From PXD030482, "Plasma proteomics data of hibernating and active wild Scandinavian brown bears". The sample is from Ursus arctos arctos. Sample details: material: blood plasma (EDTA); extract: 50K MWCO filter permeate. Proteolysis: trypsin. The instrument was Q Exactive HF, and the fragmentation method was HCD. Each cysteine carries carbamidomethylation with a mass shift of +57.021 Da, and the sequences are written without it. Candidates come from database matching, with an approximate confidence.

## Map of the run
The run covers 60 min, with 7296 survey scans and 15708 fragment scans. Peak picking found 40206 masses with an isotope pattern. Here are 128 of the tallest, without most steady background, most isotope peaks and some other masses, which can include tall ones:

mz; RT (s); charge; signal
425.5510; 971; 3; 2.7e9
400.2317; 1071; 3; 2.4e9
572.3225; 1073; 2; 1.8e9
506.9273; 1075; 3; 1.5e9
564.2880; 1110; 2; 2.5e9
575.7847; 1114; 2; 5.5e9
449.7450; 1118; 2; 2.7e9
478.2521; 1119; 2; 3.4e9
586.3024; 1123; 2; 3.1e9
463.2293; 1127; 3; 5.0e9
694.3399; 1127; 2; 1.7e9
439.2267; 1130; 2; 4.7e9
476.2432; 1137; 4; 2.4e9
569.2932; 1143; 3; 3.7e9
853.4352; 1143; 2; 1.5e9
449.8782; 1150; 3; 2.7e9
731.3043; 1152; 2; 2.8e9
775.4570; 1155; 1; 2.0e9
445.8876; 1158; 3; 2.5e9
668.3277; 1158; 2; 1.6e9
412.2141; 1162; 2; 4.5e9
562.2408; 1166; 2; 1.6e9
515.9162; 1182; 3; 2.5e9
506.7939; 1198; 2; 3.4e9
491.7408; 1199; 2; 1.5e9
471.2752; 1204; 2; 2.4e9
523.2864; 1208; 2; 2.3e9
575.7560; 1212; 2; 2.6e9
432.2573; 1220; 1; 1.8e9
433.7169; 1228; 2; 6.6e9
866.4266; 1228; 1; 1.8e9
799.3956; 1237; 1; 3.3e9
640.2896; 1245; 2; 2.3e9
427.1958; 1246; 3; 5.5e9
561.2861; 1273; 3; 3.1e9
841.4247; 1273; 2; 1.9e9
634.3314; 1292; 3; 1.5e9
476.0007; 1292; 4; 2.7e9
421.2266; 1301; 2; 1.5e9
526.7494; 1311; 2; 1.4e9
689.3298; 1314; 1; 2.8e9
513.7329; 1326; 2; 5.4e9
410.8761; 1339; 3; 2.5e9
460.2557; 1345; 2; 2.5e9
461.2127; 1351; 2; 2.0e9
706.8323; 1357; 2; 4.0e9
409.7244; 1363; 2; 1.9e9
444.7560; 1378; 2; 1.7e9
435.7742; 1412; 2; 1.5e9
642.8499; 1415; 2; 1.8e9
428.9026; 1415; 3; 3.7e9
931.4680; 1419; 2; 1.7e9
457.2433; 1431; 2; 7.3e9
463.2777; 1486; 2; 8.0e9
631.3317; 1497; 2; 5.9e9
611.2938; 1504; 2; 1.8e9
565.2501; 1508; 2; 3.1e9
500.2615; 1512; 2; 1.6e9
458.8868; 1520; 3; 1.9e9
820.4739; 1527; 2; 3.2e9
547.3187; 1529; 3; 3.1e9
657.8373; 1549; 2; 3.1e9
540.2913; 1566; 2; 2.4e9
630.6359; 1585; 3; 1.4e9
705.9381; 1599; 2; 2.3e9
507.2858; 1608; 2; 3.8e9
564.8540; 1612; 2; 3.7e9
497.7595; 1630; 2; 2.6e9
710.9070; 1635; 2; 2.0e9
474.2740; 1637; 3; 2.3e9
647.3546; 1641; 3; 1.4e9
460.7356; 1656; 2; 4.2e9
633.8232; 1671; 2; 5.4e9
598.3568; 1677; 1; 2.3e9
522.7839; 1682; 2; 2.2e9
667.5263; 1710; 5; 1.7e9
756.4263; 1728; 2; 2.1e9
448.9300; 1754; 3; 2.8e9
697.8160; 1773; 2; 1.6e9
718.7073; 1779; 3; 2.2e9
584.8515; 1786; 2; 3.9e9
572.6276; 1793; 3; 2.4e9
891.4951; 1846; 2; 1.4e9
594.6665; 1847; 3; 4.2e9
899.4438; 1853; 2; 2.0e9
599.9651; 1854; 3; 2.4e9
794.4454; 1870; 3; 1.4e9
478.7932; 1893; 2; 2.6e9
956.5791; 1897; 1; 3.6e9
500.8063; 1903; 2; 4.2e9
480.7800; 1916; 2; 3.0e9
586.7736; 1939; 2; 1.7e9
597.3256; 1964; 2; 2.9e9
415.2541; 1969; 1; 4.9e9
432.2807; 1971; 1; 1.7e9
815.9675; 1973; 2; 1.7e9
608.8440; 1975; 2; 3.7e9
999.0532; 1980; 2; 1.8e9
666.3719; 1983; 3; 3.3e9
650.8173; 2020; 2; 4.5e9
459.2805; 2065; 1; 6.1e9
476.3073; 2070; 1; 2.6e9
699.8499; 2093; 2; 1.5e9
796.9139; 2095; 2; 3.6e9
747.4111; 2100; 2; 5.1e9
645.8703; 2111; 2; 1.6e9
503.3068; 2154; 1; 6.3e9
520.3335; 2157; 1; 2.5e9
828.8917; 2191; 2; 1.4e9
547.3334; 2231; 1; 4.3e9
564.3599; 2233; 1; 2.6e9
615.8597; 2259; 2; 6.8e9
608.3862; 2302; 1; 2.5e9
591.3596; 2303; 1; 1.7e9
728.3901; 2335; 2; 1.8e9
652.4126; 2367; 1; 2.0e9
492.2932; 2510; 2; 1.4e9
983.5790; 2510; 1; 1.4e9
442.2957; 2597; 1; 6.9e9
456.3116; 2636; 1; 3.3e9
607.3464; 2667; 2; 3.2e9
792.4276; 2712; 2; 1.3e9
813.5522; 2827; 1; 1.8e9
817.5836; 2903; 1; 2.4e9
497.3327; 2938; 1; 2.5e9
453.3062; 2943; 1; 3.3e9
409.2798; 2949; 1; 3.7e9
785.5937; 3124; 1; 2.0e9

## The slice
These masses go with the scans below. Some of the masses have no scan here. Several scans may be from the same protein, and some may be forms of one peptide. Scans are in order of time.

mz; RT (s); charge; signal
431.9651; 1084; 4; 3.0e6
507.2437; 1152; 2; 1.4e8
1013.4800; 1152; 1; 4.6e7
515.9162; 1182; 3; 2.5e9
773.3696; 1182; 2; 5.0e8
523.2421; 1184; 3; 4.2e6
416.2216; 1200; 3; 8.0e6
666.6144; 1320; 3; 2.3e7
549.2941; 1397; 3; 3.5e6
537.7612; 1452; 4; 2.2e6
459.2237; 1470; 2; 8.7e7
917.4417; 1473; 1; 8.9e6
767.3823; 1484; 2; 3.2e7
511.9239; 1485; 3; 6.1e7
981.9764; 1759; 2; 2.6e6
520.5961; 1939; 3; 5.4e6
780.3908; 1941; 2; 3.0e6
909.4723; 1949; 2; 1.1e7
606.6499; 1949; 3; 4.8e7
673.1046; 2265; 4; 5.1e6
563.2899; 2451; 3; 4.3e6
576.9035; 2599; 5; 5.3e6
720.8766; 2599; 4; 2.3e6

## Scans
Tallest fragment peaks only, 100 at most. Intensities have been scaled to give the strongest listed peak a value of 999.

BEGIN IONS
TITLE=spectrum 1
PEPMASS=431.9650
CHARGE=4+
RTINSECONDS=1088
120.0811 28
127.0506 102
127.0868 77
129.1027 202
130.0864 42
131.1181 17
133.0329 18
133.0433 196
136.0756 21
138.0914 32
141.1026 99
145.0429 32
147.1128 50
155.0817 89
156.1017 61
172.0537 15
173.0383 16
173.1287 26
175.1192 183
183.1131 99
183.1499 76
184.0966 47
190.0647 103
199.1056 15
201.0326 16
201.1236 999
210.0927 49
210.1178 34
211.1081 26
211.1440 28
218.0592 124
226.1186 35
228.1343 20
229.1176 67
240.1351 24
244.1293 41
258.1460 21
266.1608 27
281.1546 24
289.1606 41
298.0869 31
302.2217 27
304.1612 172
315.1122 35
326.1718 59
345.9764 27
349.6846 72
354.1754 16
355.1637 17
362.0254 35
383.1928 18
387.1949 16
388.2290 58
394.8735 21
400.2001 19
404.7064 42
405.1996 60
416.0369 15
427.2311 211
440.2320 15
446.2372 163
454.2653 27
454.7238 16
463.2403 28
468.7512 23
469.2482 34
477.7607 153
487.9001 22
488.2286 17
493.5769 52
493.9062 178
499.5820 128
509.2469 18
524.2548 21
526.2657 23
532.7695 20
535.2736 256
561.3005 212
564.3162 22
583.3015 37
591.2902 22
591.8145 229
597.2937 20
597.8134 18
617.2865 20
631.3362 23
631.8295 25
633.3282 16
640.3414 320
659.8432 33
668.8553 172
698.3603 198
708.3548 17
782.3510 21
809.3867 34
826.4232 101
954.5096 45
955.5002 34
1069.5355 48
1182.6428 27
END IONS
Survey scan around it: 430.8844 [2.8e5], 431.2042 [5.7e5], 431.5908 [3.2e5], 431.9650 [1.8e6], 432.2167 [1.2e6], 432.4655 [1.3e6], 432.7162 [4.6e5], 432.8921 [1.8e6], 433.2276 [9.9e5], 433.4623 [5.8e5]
Peptide candidates:
1) DLCGPLDKQHKEER (prob. 99%)
Protein: Alpha-1-acid glycoprotein (LOC103680130, A0A384DLK6, Ursus maritimus)
What each peak is:
y1: 175.1192
y2: 304.1612
y4: 561.3005
y4++: 281.1546
y5: 698.3603
y5++: 349.6846
y6: 826.4232
y7: 954.5096
y7++: 477.7607
y8: 1069.5355
y8++: 535.2736
y9: 1182.6428
y9++: 591.8145
y9+++: 394.8735
y10++: 640.3414
y10+++: 427.2311
y11++: 668.8553
y11+++: 446.2372
y12+++: 499.5820
b2: 229.1176
y6-NH3: 809.3867
y6-H2O++: 404.7064
y6-NH3++: 405.1996
y7-H2O++: 468.7512
y7-NH3++: 469.2482
y8-H2O++: 526.2657
y9-NH3++: 583.3015
y10-H2O++: 631.3362
y10-NH3++: 631.8295
y11-H2O++: 659.8432
b2-H2O: 211.1081
a2: 201.1236
GP-CO internal: 127.0868
GP internal: 155.0817
PL-CO internal: 183.1499
CG-CO internal: 190.0647
PL internal: 211.1440
CG internal: 218.0592
KE-H2O internal: 240.1351
DK internal: 244.1293
KE internal: 258.1460
HK internal: 266.1608
CGP internal: 315.1122
PLD internal: 326.1718
GPLD internal: 383.1928
PLDK internal: 454.2653
DKQH internal: 509.2469
immonium C(cam): 133.0433

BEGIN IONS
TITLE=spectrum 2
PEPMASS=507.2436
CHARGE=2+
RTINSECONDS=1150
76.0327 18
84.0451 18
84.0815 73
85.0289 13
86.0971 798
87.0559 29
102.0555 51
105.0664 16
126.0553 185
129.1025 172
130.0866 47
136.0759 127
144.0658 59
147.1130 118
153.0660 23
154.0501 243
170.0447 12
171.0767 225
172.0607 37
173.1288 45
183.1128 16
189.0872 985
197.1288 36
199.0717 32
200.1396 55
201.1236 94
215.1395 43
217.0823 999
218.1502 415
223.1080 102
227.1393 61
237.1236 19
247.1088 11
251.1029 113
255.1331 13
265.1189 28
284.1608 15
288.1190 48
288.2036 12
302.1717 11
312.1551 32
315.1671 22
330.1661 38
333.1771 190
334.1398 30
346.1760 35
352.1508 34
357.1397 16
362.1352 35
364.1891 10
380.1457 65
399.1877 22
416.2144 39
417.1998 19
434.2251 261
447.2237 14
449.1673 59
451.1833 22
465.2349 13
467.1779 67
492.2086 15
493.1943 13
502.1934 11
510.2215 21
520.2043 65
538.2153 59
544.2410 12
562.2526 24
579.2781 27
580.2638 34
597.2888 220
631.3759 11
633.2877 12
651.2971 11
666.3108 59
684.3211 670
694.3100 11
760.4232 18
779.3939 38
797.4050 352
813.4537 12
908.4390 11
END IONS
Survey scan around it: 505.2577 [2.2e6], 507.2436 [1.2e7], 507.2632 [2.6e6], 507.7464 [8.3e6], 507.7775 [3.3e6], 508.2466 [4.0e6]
Peptide candidates:
1) SEISYTDAK (prob. 99%)
Protein: Alpha-1-acid glycoprotein (LOC103680130, A0A384DLK6, Ursus maritimus)
What each peak is:
y1: 147.1130
y2: 218.1502
y3: 333.1771
y4: 434.2251
y5: 597.2888
y6: 684.3211
y7: 797.4050
b2: 217.0823
b3: 330.1661
b4: 417.1998
b5: 580.2638
y1-H2O: 129.1025
y1-NH3: 130.0866
y2-H2O: 200.1396
y2-NH3: 201.1236
y3-H2O: 315.1671
y4-H2O: 416.2144
y5-H2O: 579.2781
y6-H2O: 666.3108
y7-H2O: 779.3939
y8-H2O: 908.4390
b2-H2O: 199.0717
b3-H2O: 312.1551
b4-H2O: 399.1877
b5-H2O: 562.2526
a2: 189.0872
a3: 302.1717
SY-CO internal: 223.1080
YT-CO internal: 237.1236
YT-H2O internal: 247.1088
SY internal: 251.1029
YT internal: 265.1189
TDA internal: 288.1190
SYT-H2O internal: 334.1398
ISY-H2O internal: 346.1760
SYT internal: 352.1508
YTD-H2O internal: 362.1352
ISY internal: 364.1891
YTD internal: 380.1457
YTDA internal: 451.1833
ISYT internal: 465.2349
SYTD internal: 467.1779
immonium E-H2O: 84.0451
immonium K-NH3: 84.0815
immonium L/I: 86.0971
immonium E: 102.0555
immonium Y: 136.0759

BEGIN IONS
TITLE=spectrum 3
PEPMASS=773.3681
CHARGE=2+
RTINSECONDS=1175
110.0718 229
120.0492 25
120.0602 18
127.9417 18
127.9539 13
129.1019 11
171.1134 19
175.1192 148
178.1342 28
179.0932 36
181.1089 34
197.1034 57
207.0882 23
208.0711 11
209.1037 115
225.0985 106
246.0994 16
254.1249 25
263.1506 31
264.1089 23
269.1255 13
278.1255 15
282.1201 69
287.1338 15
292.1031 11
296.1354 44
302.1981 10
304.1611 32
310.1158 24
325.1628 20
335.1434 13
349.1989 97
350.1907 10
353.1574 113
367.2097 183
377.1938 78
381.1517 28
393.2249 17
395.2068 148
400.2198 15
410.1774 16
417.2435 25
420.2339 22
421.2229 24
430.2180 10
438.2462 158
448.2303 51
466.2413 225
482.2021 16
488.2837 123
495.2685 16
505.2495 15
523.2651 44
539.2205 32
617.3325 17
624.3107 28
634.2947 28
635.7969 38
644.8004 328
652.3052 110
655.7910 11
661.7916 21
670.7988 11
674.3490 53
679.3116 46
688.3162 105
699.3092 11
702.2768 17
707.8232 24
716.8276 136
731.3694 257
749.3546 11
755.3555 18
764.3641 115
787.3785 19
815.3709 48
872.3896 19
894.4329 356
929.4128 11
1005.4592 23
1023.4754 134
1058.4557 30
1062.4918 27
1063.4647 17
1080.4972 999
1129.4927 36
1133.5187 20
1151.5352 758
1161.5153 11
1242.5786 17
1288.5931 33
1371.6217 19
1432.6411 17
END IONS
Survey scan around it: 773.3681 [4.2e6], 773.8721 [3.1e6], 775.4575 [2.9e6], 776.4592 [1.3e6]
Peptide candidates:
1) IGSHAGEYGGEALER (prob. 99%)
Protein: Hemoglobin subunit alpha (HBA, P68235, Ursus maritimus) (or a close relative)
What each peak is:
y1: 175.1192
y2: 304.1611
y3: 417.2435
y4: 488.2837
y5: 617.3325
y6: 674.3490
y7: 731.3694
y8: 894.4329
y9: 1023.4754
y10: 1080.4972
y11: 1151.5352
y12: 1288.5931
y12++: 644.8004
y13++: 688.3162
y14: 1432.6411
y14++: 716.8276
b2: 171.1134
b4: 395.2068
b5: 466.2413
b6: 523.2651
b7: 652.3052
b8: 815.3709
b9: 872.3896
b10: 929.4128
b11: 1058.4557
b12: 1129.4927
b13: 1242.5786
b14: 1371.6217
y2-NH3: 287.1338
y3-NH3: 400.2198
y9-H2O: 1005.4592
y10-H2O: 1062.4918
y10-NH3: 1063.4647
y11-H2O: 1133.5187
y12-H2O++: 635.7969
y13-H2O++: 679.3116
y14-H2O++: 707.8232
b4-H2O: 377.1938
b5-H2O: 448.2303
b6-H2O: 505.2495
b7-H2O: 634.2947
a4: 367.2097
a5: 438.2462
a6: 495.2685
a7: 624.3107
a8: 787.3785
precursor-H2O++: 764.3641
HA-CO internal: 181.1089
SH-CO internal: 197.1034
SH-H2O internal: 207.0882
HA internal: 209.1037
SH internal: 225.0985
GSH-H2O internal: 264.1089
SHA-H2O internal: 278.1255
GSH internal: 282.1201
SHA internal: 296.1354
GSHA internal: 353.1574
immonium H: 110.0718

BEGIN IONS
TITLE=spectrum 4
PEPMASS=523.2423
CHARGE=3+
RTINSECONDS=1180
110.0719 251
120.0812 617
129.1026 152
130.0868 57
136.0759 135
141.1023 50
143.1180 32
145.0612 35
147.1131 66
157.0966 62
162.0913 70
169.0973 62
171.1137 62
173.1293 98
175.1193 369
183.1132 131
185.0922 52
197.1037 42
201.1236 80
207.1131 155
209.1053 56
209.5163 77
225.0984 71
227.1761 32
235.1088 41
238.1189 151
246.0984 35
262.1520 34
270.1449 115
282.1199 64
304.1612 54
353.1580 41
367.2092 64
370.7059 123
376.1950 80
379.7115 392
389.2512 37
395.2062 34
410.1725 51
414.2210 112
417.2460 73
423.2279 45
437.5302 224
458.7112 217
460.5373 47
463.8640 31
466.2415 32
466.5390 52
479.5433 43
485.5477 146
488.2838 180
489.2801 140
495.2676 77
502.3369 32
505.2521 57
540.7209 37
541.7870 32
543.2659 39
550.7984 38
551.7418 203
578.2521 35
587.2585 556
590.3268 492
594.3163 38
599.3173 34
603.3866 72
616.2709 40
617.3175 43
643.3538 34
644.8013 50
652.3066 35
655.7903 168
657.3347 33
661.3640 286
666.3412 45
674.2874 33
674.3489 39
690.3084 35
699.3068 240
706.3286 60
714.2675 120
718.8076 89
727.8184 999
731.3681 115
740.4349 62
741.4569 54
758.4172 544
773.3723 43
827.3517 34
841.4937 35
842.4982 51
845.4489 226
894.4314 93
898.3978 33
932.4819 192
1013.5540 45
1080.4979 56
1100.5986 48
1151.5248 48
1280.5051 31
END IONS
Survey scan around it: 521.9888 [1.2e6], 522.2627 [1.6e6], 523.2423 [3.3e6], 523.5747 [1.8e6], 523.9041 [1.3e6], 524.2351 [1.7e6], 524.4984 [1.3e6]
Against scan 3, the neutral mass is about 21.98 Da heavier. Shared peaks include scan 3's b5, y1, y2, y3, y4, y6, y7 and y8. Moved by the same mass, divided by the ion's charge: scan 3's b7 to 674.2874, y12++ to 655.7903, y13++ to 699.3068, y14++ to 727.8184.
Peptide candidates:
1) IGSHAGEYGGEALER + a sodium ion in place of a proton (+21.982 Da) (site open) (prob. 90%)
Protein: Hemoglobin subunit alpha (HBA, P68235, Ursus maritimus) (or a close relative)
What each peak is:
y1: 175.1193
y2: 304.1612
y3: 417.2460
y4: 488.2838
y6: 674.3489
y7: 731.3681
y8: 894.4314
y10++: 551.7418
y11++: 587.2585
y12++: 655.7903
y12+++: 437.5302
y13++: 699.3068
y13+++: 466.5390
y14++: 727.8184
y14+++: 485.5477
b2: 171.1137
b4: 395.2062
b5: 466.2415
b7: 674.2874
b11++: 540.7209
y5-H2O: 599.3173
y11-H2O++: 578.2521
y13-H2O++: 690.3084
y14-H2O++: 718.8076
b6-H2O: 505.2521
b8-H2O++: 410.1725
a2: 143.1180
a4: 367.2092
GSH internal: 282.1199
GSHA internal: 353.1580
immonium H: 110.0719
immonium Y: 136.0759

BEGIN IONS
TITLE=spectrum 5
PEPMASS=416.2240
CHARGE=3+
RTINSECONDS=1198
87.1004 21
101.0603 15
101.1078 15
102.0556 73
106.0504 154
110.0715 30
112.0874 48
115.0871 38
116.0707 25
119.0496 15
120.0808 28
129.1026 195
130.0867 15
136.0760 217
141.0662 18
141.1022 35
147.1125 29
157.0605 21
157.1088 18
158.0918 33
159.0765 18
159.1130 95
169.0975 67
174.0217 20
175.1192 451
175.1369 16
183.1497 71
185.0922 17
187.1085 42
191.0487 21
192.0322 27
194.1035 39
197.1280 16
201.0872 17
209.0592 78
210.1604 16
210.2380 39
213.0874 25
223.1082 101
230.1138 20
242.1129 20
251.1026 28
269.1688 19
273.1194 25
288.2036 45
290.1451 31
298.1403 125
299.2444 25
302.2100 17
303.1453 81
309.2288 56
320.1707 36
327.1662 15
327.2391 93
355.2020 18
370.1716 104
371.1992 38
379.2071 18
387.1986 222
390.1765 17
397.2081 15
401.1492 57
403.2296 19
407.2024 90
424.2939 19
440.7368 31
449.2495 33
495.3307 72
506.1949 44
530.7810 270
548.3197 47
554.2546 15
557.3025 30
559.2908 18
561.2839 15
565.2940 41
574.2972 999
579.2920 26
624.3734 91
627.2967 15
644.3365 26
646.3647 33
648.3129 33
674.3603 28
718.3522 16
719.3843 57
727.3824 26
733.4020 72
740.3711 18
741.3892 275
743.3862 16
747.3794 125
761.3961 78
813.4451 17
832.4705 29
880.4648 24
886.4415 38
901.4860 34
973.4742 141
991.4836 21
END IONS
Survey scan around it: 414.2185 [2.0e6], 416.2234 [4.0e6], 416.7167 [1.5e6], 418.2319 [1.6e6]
Peptide candidates:
1) VSYRPSGIPDR (prob. 75%)
What each peak is:
y1: 175.1192
y2: 290.1451
y3: 387.1986
y3++: 194.1035
y5: 557.3025
y6: 644.3365
y7: 741.3892
y7++: 371.1992
y8++: 449.2495
y9++: 530.7810
y10++: 574.2972
b2: 187.1085
b7: 747.3794
y1-H2O: 157.1088
y1-NH3: 158.0918
y2-NH3: 273.1194
y3-NH3: 370.1716
y8-NH3: 880.4648
y8-NH3++: 440.7368
y10-H2O++: 565.2940
b2-H2O: 169.0975
a2: 159.1130
a7: 719.3843
PS internal: 185.0922
PD internal: 213.0874
SY-CO internal: 223.1082
PSG internal: 242.1129
SY internal: 251.1026
YR internal: 320.1707
SYR internal: 407.2024
immonium R-NH3: 112.0874
immonium Y: 136.0760

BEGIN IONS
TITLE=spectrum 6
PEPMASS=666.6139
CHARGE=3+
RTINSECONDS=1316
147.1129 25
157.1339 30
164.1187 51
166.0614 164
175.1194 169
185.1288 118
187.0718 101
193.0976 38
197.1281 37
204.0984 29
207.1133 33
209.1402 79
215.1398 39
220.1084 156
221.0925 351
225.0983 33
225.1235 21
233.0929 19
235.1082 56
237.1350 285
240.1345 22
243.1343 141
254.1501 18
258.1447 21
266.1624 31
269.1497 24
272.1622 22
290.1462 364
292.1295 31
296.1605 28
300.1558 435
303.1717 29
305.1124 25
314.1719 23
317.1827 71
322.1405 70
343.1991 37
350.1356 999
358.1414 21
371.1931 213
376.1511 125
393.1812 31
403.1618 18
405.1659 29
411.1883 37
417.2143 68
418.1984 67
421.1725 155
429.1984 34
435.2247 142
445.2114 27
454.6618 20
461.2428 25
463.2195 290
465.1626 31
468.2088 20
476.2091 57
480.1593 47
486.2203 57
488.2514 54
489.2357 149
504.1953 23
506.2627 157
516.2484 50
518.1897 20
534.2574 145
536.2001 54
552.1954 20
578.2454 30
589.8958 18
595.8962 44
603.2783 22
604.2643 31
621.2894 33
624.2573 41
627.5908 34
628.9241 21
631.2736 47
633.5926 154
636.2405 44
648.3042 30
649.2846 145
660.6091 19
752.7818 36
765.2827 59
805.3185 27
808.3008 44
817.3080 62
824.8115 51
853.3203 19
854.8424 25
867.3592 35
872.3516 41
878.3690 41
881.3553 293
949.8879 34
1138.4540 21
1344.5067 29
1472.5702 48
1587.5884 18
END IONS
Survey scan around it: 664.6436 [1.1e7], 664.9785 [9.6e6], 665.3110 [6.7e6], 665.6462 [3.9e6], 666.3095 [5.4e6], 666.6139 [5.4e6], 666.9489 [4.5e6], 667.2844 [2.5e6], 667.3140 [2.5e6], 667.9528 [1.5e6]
Peptide candidates: no peptide assigned

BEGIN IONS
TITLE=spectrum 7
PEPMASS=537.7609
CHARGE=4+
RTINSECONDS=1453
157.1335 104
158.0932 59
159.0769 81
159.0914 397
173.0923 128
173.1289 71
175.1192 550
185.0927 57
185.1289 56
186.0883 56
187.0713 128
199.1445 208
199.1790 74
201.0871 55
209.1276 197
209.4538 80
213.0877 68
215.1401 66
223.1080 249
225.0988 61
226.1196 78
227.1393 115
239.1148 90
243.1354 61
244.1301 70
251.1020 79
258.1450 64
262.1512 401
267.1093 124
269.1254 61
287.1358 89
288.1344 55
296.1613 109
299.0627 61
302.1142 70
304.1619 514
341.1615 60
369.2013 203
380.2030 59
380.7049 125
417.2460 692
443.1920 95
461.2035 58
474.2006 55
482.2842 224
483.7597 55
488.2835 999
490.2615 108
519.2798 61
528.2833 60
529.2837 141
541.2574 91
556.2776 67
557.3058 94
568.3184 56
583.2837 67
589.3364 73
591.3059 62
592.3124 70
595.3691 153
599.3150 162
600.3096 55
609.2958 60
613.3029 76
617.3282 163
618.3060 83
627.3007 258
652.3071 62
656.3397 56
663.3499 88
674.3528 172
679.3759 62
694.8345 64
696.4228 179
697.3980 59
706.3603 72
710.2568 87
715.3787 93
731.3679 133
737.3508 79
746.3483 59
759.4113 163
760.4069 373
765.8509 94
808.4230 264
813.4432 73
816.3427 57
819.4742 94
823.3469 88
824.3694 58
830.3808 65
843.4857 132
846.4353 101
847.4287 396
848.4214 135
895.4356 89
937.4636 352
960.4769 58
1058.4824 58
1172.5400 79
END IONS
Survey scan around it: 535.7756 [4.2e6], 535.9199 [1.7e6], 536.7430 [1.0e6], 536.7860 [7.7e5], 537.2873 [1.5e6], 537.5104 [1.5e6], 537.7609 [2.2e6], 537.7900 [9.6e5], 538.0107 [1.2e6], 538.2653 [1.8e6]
Peptide candidates:
1) ATWDKIGSHAGEYGGEALER selected as M+1 (prob. 99%)
Protein: Hemoglobin subunit alpha (HBA, P68235, Ursus maritimus) (or a close relative)
What each peak is:
y1: 175.1192
y2: 304.1619
y3: 417.2460
y3++: 209.1276
y4: 488.2835
y5: 617.3282
y6: 674.3528
y7: 731.3679
b2: 173.0923
b4: 474.2006
b6: 715.3787
b12++: 627.3007
b14++: 737.3508
b15++: 765.8509
b16++: 830.3808
y1-NH3: 158.0932
y2-NH3: 287.1358
y5-H2O: 599.3150
y6-H2O: 656.3397
b3-H2O: 341.1615
IGS internal: 258.1450
immonium W: 159.0914

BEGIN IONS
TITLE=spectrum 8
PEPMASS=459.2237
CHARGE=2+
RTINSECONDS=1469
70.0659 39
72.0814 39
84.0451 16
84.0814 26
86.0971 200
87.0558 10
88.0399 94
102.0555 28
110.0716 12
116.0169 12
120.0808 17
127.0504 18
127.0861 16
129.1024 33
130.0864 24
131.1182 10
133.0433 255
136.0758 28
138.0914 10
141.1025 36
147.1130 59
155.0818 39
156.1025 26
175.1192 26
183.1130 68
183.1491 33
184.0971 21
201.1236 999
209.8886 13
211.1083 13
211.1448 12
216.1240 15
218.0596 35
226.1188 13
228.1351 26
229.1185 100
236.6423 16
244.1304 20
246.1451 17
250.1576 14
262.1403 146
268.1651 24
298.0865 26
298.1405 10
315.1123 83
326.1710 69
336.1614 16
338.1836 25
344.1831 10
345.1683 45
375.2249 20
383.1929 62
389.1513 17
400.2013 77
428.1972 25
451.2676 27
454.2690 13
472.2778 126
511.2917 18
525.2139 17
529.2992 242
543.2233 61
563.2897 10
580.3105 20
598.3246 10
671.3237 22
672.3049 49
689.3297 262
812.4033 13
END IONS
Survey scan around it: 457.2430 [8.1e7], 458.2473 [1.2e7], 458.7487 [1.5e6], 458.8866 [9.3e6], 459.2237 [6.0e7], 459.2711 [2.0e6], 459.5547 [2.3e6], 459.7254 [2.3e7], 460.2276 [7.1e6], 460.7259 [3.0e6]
Relative to scan 1, the neutral mass is about 807.40 Da lighter. Recurring here: that scan's b2. Moved by the same mass, divided by the ion's charge: that scan's y7 to 147.1130 (y1 here), y8 to 262.1403 (y2 here), y10++ to 236.6423 (y4++ here).
Peptide candidates:
1) DLCGPLDK (prob. 99%)
Protein: Alpha-1-acid glycoprotein (LOC103680130, A0A384DLK6, Ursus maritimus)
What each peak is:
y1: 147.1130
y2: 262.1403
y3: 375.2249
y4: 472.2778
y4++: 236.6423
y5: 529.2992
y6: 689.3297
y6++: 345.1683
b2: 229.1185
b3: 389.1513
b5: 543.2233
y1-H2O: 129.1024
y1-NH3: 130.0864
y2-H2O: 244.1304
y4-H2O: 454.2690
y5-H2O: 511.2917
y6-H2O: 671.3237
y6-NH3: 672.3049
y6-H2O++: 336.1614
b2-H2O: 211.1083
b5-H2O: 525.2139
a1: 88.0399
a2: 201.1236
GP-CO internal: 127.0861
GP internal: 155.0818
PL-CO internal: 183.1491
PL internal: 211.1448
CG internal: 218.0596
GPL internal: 268.1651
CGP internal: 315.1123
PLD internal: 326.1710
GPLD internal: 383.1929
LCGP internal: 428.1972
immonium P: 70.0659
immonium K-NH3: 84.0814
immonium L/I: 86.0971
immonium C(cam): 133.0433

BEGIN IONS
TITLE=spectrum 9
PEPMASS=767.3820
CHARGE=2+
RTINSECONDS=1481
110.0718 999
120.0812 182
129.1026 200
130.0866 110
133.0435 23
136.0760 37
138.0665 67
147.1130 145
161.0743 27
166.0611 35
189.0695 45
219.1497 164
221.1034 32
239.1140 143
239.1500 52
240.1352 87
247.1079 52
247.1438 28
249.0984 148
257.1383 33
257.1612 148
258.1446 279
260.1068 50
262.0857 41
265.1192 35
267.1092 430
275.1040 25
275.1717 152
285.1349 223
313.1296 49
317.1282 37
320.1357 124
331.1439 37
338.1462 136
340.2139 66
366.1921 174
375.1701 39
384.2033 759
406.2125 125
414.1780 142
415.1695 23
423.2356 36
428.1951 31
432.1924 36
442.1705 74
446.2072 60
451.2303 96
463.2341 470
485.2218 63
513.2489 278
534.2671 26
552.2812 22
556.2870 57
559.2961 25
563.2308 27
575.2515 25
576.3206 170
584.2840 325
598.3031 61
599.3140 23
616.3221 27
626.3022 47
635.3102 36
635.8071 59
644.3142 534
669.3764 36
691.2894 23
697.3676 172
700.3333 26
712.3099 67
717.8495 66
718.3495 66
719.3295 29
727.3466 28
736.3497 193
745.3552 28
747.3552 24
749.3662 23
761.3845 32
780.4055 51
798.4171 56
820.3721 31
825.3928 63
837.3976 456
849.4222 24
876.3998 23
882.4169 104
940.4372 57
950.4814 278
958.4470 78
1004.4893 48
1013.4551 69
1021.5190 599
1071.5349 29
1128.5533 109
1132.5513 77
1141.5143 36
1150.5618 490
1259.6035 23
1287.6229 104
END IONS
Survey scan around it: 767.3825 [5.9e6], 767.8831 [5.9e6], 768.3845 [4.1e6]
Peptide candidates:
1) VFHEAITCIGMQK (prob. 99%)
Protein: Alpha-1-acid glycoprotein (LOC103680130, A0A384DLK6, Ursus maritimus)
What each peak is:
y1: 147.1130
y2: 275.1717
y3: 406.2125
y4: 463.2341
y5: 576.3206
y6: 736.3497
y7: 837.3976
y8: 950.4814
y9: 1021.5190
y10: 1150.5618
y11: 1287.6229
y11++: 644.3142
y12++: 717.8495
b2: 247.1438
b3: 384.2033
b4: 513.2489
b5: 584.2840
b6: 697.3676
b7: 798.4171
b8: 958.4470
b9: 1071.5349
b10: 1128.5533
b11: 1259.6035
y1-H2O: 129.1026
y1-NH3: 130.0866
y2-H2O: 257.1612
y2-NH3: 258.1446
y4-NH3: 446.2072
y5-NH3: 559.2961
y6-NH3: 719.3295
y7-NH3: 820.3721
y9-NH3: 1004.4893
y10-H2O: 1132.5513
y11-H2O++: 635.3102
y11-NH3++: 635.8071
b3-H2O: 366.1921
b7-H2O: 780.4055
b8-H2O: 940.4372
a2: 219.1497
a5: 556.2870
a6: 669.3764
GM-CO internal: 161.0743
GM internal: 189.0695
HE-CO internal: 239.1140
HE-H2O internal: 249.0984
FH-CO internal: 257.1383
MQ internal: 260.1068
TC internal: 262.0857
HE internal: 267.1092
FH internal: 285.1349
GMQ internal: 317.1282
HEA-H2O internal: 320.1357
CIG internal: 331.1439
HEA internal: 338.1462
ITC internal: 375.1701
FHE internal: 414.1780
TCIG internal: 432.1924
HEAI internal: 451.2303
immonium H: 110.0718
immonium F: 120.0812
immonium C(cam): 133.0435
y12++ 13C: 718.3495

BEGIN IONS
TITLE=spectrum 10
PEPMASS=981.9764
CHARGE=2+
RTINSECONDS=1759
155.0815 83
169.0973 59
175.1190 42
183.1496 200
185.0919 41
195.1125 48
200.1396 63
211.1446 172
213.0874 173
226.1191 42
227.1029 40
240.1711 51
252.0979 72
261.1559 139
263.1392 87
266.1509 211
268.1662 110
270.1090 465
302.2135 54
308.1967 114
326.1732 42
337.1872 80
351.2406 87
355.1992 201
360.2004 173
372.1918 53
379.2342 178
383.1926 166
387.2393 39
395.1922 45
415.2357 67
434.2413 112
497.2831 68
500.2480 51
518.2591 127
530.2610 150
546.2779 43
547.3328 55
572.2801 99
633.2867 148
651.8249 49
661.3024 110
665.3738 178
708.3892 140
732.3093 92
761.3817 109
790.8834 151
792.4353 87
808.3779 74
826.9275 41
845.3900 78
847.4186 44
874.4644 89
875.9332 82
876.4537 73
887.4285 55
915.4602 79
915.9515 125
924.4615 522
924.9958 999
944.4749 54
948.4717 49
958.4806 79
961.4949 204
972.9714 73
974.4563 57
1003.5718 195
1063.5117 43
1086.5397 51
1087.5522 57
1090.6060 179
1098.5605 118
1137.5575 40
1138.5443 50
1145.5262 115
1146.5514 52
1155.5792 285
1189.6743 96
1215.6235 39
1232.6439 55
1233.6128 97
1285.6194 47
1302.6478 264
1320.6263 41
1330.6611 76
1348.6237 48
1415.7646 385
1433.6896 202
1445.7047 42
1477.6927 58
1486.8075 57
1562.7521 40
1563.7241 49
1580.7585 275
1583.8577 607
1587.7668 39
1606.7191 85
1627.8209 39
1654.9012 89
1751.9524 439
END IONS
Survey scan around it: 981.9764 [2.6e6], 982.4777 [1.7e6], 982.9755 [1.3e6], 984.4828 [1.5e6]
Peptide candidates:
1) DPGIFMFGHSLKDEQNK (prob. 99%)
Protein: a variant or close relative of Alpha-1-acid glycoprotein (LOC103680130, A0A384DLK6, Ursus maritimus)
What each peak is:
y2: 261.1559
y4: 518.2591
y5: 633.2867
y6: 761.3817
y7: 874.4644
y8: 961.4949
y9: 1098.5605
y10: 1155.5792
y11: 1302.6478
y11++: 651.8249
y12: 1433.6896
y13: 1580.7585
y13++: 790.8834
y14++: 847.4186
y15++: 875.9332
y16++: 924.4615
b2: 213.0874
b3: 270.1090
b4: 383.1926
b5: 530.2610
b6: 661.3024
b7: 808.3779
b12: 1330.6611
b13: 1445.7047
y3-NH3: 372.1918
y4-H2O: 500.2480
y8-NH3: 944.4749
y10-H2O: 1137.5575
y10-NH3: 1138.5443
y11-NH3: 1285.6194
y13-H2O: 1562.7521
y13-NH3: 1563.7241
y16-H2O++: 915.4602
y16-NH3++: 915.9515
b3-H2O: 252.0979
a2: 185.0919
a4: 355.1992
precursor-H2O++: 972.9714
PGI internal: 268.1662
PGIF internal: 415.2357
PGIFM internal: 546.2779
Likely also present: NLKEEDFQLLCPDGQR, charge 2, m/z 981.47; its peaks: y1 175.1190, y3 360.2004, y5 572.2801, y6 732.3093, y7 845.3900, y8 958.4806, y9 1086.5397, y10 1233.6128, y13 1606.7191

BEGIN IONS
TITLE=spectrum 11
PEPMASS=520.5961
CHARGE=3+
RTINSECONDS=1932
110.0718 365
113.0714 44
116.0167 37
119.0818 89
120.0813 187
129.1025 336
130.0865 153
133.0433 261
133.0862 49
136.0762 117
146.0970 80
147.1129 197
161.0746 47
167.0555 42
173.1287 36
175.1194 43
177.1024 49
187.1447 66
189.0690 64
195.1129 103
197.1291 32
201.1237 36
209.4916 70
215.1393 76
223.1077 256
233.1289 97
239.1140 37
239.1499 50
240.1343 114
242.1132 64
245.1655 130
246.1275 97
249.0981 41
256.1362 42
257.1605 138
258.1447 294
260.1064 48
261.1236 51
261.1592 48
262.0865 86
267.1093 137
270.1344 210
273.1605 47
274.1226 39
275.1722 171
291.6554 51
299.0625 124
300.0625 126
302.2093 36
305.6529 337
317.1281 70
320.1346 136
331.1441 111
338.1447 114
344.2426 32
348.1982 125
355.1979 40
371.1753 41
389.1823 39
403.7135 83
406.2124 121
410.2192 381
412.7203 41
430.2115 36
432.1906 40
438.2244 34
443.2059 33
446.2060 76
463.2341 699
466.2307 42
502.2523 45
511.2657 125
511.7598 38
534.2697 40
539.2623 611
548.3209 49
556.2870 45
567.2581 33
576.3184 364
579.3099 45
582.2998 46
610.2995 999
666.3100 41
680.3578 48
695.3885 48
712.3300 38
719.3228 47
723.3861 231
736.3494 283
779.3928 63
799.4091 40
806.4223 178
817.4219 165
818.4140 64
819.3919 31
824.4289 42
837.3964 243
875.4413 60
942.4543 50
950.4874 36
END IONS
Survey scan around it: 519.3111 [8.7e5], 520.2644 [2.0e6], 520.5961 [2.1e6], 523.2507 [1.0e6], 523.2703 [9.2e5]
Relative to scan 9, the neutral mass is about 26.02 Da heavier. The peaks in common include that scan's y1, y2, y3, y4, y5, y6, y7 and y8. Shifted by that mass: scan 9's b2 to 273.1605, b3 to 410.2192, b4 to 539.2623, b5 to 610.2995, b6 to 723.3861.
Peptide candidates:
1) (+26)-VFHEAITCIGMQK (prob. 90%)
Protein: Alpha-1-acid glycoprotein (LOC103680130, A0A384DLK6, Ursus maritimus)
What each peak is:
y1: 147.1129
y2: 275.1722
y3: 406.2124
y4: 463.2341
y5: 576.3184
y6: 736.3494
y7: 837.3964
y8: 950.4874
y9++: 511.2657
b2: 273.1605
b3: 410.2192
b4: 539.2623
b4++: 270.1344
b5: 610.2995
b5++: 305.6529
b6: 723.3861
b7: 824.4289
b7++: 412.7203
y1-H2O: 129.1025
y1-NH3: 130.0865
y2-H2O: 257.1605
y2-NH3: 258.1447
y3-NH3: 389.1823
y4-NH3: 446.2060
y6-NH3: 719.3228
y7-H2O: 819.3919
y9-H2O++: 502.2523
b7-H2O: 806.4223
b7-H2O++: 403.7135
a2: 245.1655
a6: 695.3885
GM-CO internal: 161.0746
IT-CO internal: 187.1447
GM internal: 189.0690
IT-H2O internal: 197.1291
IT internal: 215.1393
HE-CO internal: 239.1140
CI-CO internal: 246.1275
HE-H2O internal: 249.0981
MQ internal: 260.1064
TC internal: 262.0865
HE internal: 267.1093
CI internal: 274.1226
GMQ internal: 317.1281
HEA-H2O internal: 320.1346
CIG internal: 331.1441
HEA internal: 338.1447
IGMQ internal: 430.2115
TCIG internal: 432.1906
immonium H: 110.0718
immonium F: 120.0813
immonium C(cam): 133.0433

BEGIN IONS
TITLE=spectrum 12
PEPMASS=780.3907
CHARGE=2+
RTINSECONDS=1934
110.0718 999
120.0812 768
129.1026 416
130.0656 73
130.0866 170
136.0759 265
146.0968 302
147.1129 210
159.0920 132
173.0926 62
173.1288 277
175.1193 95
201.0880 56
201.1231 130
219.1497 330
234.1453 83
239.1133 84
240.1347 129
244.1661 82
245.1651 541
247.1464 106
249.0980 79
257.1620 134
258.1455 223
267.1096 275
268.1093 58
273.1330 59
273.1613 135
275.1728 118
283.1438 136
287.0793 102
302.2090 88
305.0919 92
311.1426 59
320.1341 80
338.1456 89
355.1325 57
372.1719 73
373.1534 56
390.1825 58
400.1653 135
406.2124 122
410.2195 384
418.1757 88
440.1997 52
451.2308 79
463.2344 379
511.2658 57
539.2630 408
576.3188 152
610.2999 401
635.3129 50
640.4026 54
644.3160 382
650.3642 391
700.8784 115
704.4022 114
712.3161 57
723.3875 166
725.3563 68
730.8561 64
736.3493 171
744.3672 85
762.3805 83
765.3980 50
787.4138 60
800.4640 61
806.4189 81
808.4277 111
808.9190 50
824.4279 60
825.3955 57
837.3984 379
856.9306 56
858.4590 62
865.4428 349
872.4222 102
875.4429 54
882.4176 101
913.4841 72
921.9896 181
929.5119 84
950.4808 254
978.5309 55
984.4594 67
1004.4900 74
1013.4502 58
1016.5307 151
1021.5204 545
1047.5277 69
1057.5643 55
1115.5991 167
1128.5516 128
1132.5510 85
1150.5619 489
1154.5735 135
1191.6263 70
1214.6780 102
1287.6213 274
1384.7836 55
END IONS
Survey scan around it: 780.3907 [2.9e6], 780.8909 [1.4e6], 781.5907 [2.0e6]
The same neutral mass as scan 11, in a different charge state and at about the same time. The peaks in common include that scan's y2, y3, y4, y5, y6, y7, y8 and y9++.
Peptide candidates:
1) (+26)-VFHEAITCIGMQK (prob. 85%)
Protein: Alpha-1-acid glycoprotein (LOC103680130, A0A384DLK6, Ursus maritimus)
What each peak is:
y1: 147.1129
y2: 275.1728
y3: 406.2124
y4: 463.2344
y5: 576.3188
y6: 736.3493
y7: 837.3984
y8: 950.4808
y9: 1021.5204
y9++: 511.2658
y10: 1150.5619
y11: 1287.6213
y11++: 644.3160
b2: 273.1613
b3: 410.2195
b4: 539.2630
b5: 610.2999
b6: 723.3875
b7: 824.4279
b8: 984.4594
b10: 1154.5735
y1-H2O: 129.1026
y1-NH3: 130.0866
y2-H2O: 257.1620
y2-NH3: 258.1455
y9-NH3: 1004.4900
y10-H2O: 1132.5510
y11-H2O++: 635.3129
b7-H2O: 806.4189
a2: 245.1651
EA-CO internal: 173.0926
EA internal: 201.0880
HE-CO internal: 239.1133
HE-H2O internal: 249.0980
HE internal: 267.1096
HEA-H2O internal: 320.1341
HEA internal: 338.1456
HEAI internal: 451.2308
immonium H: 110.0718
immonium F: 120.0812

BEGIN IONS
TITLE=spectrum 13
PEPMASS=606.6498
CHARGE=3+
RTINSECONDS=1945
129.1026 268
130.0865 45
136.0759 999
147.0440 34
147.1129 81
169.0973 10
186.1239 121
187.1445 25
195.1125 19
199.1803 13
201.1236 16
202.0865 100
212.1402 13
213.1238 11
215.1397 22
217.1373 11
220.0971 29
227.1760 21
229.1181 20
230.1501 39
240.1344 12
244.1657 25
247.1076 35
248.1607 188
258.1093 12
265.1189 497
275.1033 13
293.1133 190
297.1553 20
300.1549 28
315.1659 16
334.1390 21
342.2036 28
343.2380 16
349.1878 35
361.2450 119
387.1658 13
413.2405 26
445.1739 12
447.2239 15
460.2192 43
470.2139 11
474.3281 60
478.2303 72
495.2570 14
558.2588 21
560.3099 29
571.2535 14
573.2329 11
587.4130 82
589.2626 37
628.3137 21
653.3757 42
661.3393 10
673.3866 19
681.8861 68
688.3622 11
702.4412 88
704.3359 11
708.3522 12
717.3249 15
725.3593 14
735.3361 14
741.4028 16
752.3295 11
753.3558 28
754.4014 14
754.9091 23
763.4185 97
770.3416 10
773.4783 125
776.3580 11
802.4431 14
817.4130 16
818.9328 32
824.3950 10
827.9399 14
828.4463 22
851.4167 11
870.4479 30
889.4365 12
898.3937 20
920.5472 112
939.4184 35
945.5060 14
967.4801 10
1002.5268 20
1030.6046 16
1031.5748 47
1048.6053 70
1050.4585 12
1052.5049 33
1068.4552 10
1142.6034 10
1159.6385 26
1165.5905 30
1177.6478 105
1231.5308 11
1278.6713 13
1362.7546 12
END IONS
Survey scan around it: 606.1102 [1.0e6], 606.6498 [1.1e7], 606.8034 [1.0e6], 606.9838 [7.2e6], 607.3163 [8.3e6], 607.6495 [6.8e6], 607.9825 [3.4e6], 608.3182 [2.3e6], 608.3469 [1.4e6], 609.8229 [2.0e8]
Peptide candidates:
1) YEYGKEQFADLLLTK (prob. 99%)
Protein: Alpha-1-acid glycoprotein (LOC103680130, A0A384DLK6, Ursus maritimus)
What each peak is:
y1: 147.1129
y2: 248.1607
y3: 361.2450
y4: 474.3281
y5: 587.4130
y6: 702.4412
y7: 773.4783
y8: 920.5472
y9: 1048.6053
y10: 1177.6478
y11++: 653.3757
y12: 1362.7546
y12++: 681.8861
y13++: 763.4185
y14++: 827.9399
b2: 293.1133
b6: 770.3416
b7: 898.3937
b10: 1231.5308
y1-H2O: 129.1026
y1-NH3: 130.0865
y2-H2O: 230.1501
y3-H2O: 343.2380
y9-NH3: 1031.5748
y10-H2O: 1159.6385
y13-NH3++: 754.9091
y14-H2O++: 818.9328
b2-H2O: 275.1033
b6-H2O: 752.3295
a2: 265.1189
GK internal: 186.1239
LT-CO internal: 187.1445
LL-CO internal: 199.1803
DL-CO internal: 201.1236
LT internal: 215.1397
LL internal: 227.1760
DL internal: 229.1181
EQ internal: 258.1093
GKE-H2O internal: 297.1553
ADL internal: 300.1549
GKE internal: 315.1659
FAD internal: 334.1390
DLL internal: 342.2036
YGK internal: 349.1878
ADLL internal: 413.2405
FADL internal: 447.2239
EYGK internal: 478.2303
immonium Y: 136.0759
y14++ 13C: 828.4463

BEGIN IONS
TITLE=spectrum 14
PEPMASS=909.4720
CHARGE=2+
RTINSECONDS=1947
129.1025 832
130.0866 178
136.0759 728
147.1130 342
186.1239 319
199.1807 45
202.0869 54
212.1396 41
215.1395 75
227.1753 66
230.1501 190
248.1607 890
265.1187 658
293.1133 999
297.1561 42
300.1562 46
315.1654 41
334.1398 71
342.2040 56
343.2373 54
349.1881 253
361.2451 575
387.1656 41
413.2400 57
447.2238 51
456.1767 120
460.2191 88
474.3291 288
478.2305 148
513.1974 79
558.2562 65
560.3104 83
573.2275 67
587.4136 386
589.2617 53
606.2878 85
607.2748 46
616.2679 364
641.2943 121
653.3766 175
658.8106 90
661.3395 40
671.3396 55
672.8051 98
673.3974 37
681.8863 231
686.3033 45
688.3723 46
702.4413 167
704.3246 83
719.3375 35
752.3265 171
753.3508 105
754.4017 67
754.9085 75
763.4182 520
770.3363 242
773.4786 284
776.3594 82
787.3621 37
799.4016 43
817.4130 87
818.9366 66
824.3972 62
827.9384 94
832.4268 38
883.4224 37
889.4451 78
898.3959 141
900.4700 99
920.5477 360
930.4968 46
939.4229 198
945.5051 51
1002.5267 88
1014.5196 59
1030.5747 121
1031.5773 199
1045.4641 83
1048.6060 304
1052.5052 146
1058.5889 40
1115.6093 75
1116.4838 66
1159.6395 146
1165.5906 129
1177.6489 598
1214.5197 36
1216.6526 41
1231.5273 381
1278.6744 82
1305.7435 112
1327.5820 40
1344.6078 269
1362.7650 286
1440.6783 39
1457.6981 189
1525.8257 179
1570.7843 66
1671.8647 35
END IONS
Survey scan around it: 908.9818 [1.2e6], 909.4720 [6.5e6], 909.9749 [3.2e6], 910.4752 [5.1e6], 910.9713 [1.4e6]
The same neutral mass as scan 13, in a different charge state and at about the same time. Recurring here: scan 13's y8, y9, y10, y11++, y12, y12++, y13++ and y14++.
Peptide candidates:
1) YEYGKEQFADLLLTK (prob. 99%)
Protein: Alpha-1-acid glycoprotein (LOC103680130, A0A384DLK6, Ursus maritimus)
What each peak is:
y1: 147.1130
y2: 248.1607
y3: 361.2451
y4: 474.3291
y5: 587.4136
y6: 702.4413
y7: 773.4786
y8: 920.5477
y9: 1048.6060
y10: 1177.6489
y11: 1305.7435
y11++: 653.3766
y12: 1362.7650
y12++: 681.8863
y13: 1525.8257
y13++: 763.4182
y14++: 827.9384
b2: 293.1133
b3: 456.1767
b4: 513.1974
b5: 641.2943
b6: 770.3363
b7: 898.3959
b8: 1045.4641
b10: 1231.5273
b10++: 616.2679
b11: 1344.6078
b11++: 672.8051
b12: 1457.6981
b13: 1570.7843
y1-H2O: 129.1025
y1-NH3: 130.0866
y2-H2O: 230.1501
y3-H2O: 343.2373
y9-NH3: 1031.5773
y10-H2O: 1159.6395
y13-NH3++: 754.9085
y14-H2O++: 818.9366
b6-H2O: 752.3265
b11-NH3: 1327.5820
b12-NH3: 1440.6783
a2: 265.1187
precursor-H2O++: 900.4700
GK internal: 186.1239
LL-CO internal: 199.1807
LT internal: 215.1395
LL internal: 227.1753
GKE-H2O internal: 297.1561
ADL internal: 300.1562
GKE internal: 315.1654
FAD internal: 334.1398
DLL internal: 342.2040
YGK internal: 349.1881
ADLL internal: 413.2400
FADL internal: 447.2238
EYGK internal: 478.2305
immonium Y: 136.0759

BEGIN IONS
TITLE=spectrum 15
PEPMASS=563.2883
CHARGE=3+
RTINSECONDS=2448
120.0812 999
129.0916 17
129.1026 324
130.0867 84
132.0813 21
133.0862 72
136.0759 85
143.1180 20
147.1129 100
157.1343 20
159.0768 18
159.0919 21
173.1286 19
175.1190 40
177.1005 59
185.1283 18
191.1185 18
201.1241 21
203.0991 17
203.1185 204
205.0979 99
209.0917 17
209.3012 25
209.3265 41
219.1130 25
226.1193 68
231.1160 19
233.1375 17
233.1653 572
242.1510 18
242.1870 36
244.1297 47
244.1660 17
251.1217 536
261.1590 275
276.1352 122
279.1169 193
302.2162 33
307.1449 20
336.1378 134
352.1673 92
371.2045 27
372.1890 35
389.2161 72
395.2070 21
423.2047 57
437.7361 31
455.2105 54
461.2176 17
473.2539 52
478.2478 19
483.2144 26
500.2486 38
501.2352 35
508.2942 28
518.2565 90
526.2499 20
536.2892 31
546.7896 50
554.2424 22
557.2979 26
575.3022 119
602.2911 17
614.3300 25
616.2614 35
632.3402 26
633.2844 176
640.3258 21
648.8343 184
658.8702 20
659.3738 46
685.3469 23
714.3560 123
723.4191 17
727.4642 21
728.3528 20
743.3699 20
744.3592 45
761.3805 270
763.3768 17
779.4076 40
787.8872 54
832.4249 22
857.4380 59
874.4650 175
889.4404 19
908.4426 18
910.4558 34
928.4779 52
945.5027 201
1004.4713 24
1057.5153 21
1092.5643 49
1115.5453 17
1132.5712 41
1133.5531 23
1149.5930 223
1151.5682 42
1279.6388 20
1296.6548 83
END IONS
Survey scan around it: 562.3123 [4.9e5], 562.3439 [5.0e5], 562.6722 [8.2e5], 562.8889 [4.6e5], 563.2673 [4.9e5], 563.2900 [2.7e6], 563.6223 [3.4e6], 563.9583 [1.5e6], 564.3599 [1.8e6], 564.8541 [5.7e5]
Peptide candidates:
1) IFMFGFALKDEQNK (prob. 99%)
Protein: Alpha-1-acid glycoprotein (LOC103680130, A0A384DLK6, Ursus maritimus)
What each peak is:
y1: 147.1129
y3: 389.2161
y4: 518.2565
y5: 633.2844
y6: 761.3805
y7: 874.4650
y7++: 437.7361
y8: 945.5027
y8++: 473.2539
y9: 1092.5643
y9++: 546.7896
y10: 1149.5930
y10++: 575.3022
y11: 1296.6548
y11++: 648.8343
y13++: 787.8872
b2: 261.1590
b12++: 714.3560
y1-H2O: 129.1026
y1-NH3: 130.0867
y2-NH3: 244.1297
y3-H2O: 371.2045
y3-NH3: 372.1890
y4-H2O: 500.2486
y4-NH3: 501.2352
y4-NH3++: 251.1217
y5-NH3: 616.2614
y6-NH3: 744.3592
y7-NH3: 857.4380
y8-NH3: 928.4779
y10-NH3: 1132.5712
y11-NH3: 1279.6388
y11-NH3++: 640.3258
a2: 233.1653
AL-CO internal: 157.1343
AL internal: 185.1283
FA-CO internal: 191.1185
FG internal: 205.0979
FA internal: 219.1130
LK internal: 242.1870
GFA internal: 276.1352
FM internal: 279.1169
MFG internal: 336.1378
FGF internal: 352.1673
FGFA internal: 423.2047
immonium F: 120.0812

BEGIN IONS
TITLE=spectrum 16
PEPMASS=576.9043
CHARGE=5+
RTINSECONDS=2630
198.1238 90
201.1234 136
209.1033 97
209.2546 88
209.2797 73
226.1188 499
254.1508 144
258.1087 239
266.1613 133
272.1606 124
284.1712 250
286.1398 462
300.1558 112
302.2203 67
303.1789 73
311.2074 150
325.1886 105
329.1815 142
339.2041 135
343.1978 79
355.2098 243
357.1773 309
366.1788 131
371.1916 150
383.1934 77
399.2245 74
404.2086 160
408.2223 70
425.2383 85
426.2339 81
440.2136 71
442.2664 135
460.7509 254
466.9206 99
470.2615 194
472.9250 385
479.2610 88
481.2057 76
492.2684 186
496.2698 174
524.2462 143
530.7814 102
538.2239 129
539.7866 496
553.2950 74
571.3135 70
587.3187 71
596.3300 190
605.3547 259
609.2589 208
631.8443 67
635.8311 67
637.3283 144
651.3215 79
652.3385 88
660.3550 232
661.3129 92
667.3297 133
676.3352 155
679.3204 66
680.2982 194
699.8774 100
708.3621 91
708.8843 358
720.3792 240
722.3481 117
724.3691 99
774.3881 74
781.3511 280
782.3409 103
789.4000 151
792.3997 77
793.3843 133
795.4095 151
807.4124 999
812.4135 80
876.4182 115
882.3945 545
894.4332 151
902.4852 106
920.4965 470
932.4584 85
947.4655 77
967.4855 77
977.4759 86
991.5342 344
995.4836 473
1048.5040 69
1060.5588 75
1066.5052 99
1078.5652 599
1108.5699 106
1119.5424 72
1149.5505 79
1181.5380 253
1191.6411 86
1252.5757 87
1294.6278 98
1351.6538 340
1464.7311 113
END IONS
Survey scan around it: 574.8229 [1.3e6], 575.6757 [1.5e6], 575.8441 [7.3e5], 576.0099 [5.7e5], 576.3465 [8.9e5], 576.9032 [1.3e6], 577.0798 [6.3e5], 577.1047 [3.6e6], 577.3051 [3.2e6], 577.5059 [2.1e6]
Peptide candidates:
1) VADALTTAAGHLDDLPGALSALSDLHAHK (prob. 99%)
Protein: Hemoglobin subunit alpha (HBA, P68235, Ursus maritimus) (or a close relative)
What each peak is:
y2: 284.1712
y3: 355.2098
y4: 492.2684
y5: 605.3547
y5++: 303.1789
y6: 720.3792
y7: 807.4124
y7++: 404.2086
y8: 920.4965
y8++: 460.7509
y9: 991.5342
y9++: 496.2698
y10: 1078.5652
y10++: 539.7866
y11: 1191.6411
y11++: 596.3300
y12++: 631.8443
y13++: 660.3550
y14++: 708.8843
y14+++: 472.9250
b3: 286.1398
b4: 357.1773
b5: 470.2615
b6: 571.3135
b14: 1351.6538
b14++: 676.3352
b15: 1464.7311
y2-H2O: 266.1613
y7-H2O: 789.4000
y8-H2O: 902.4852
y10-H2O: 1060.5588
y10-H2O++: 530.7814
y11-H2O++: 587.3187
y14-H2O++: 699.8774
b6-H2O: 553.2950
b14-H2O++: 667.3297
a4: 329.1815
a5: 442.2664
LS internal: 201.1234
HA internal: 209.1033
PGA internal: 226.1188
ALS-H2O internal: 254.1508
ADA internal: 258.1087
ALS internal: 272.1606
DAL internal: 300.1558
LPGA internal: 339.2041
ALSA internal: 343.1978
HLD internal: 366.1788
ADAL internal: 371.1916
DLPG internal: 383.1934
PGALS internal: 426.2339
HLDD internal: 481.2057

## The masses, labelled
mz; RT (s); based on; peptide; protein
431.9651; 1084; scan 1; DLCGPLDKQHKEER; Alpha-1-acid glycoprotein (A0A384DLK6)
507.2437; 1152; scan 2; SEISYTDAK; Alpha-1-acid glycoprotein (A0A384DLK6)
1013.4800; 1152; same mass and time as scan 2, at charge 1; SEISYTDAK; Alpha-1-acid glycoprotein (A0A384DLK6)
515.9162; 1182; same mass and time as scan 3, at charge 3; IGSHAGEYGGEALER; HBA (or a close relative)
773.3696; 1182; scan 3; IGSHAGEYGGEALER; HBA (or a close relative)
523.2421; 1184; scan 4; IGSHAGEYGGEALER with a sodium ion in place of a proton (+21.982 Da); the site is not settled; HBA (or a close relative)
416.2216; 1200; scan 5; VSYRPSGIPDR (uncertain); -
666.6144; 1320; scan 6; unknown; -
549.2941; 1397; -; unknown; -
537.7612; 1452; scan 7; ATWDKIGSHAGEYGGEALER selected as M+1; HBA (or a close relative)
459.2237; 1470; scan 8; DLCGPLDK; Alpha-1-acid glycoprotein (A0A384DLK6)
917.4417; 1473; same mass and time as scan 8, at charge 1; DLCGPLDK; Alpha-1-acid glycoprotein (A0A384DLK6)
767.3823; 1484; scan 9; VFHEAITCIGMQK; Alpha-1-acid glycoprotein (A0A384DLK6)
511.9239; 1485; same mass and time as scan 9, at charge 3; VFHEAITCIGMQK; Alpha-1-acid glycoprotein (A0A384DLK6)
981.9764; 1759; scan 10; DPGIFMFGHSLKDEQNK; a variant or close relative of Alpha-1-acid glycoprotein (A0A384DLK6)
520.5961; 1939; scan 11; (+26)-VFHEAITCIGMQK; Alpha-1-acid glycoprotein (A0A384DLK6)
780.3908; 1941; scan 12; (+26)-VFHEAITCIGMQK; Alpha-1-acid glycoprotein (A0A384DLK6)
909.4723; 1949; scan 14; YEYGKEQFADLLLTK; Alpha-1-acid glycoprotein (A0A384DLK6)
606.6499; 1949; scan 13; YEYGKEQFADLLLTK; Alpha-1-acid glycoprotein (A0A384DLK6)
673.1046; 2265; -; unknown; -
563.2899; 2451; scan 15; IFMFGFALKDEQNK; Alpha-1-acid glycoprotein (A0A384DLK6)
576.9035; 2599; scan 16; VADALTTAAGHLDDLPGALSALSDLHAHK; HBA (or a close relative)
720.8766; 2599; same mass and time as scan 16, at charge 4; VADALTTAAGHLDDLPGALSALSDLHAHK; HBA (or a close relative)

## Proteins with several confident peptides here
- Scans 1, 2, 8, 9, 10, 11, 12, 13, 14 and 15: 7 peptides of Alpha-1-acid glycoprotein (LOC103680130, A0A384DLK6, Ursus maritimus) or of its close relatives.
- Scans 3, 4, 7 and 16: 3 peptides of Hemoglobin subunit alpha (HBA, P68235, Ursus maritimus). These scans cover residues 13-32 and 63-91 of its 142 residues.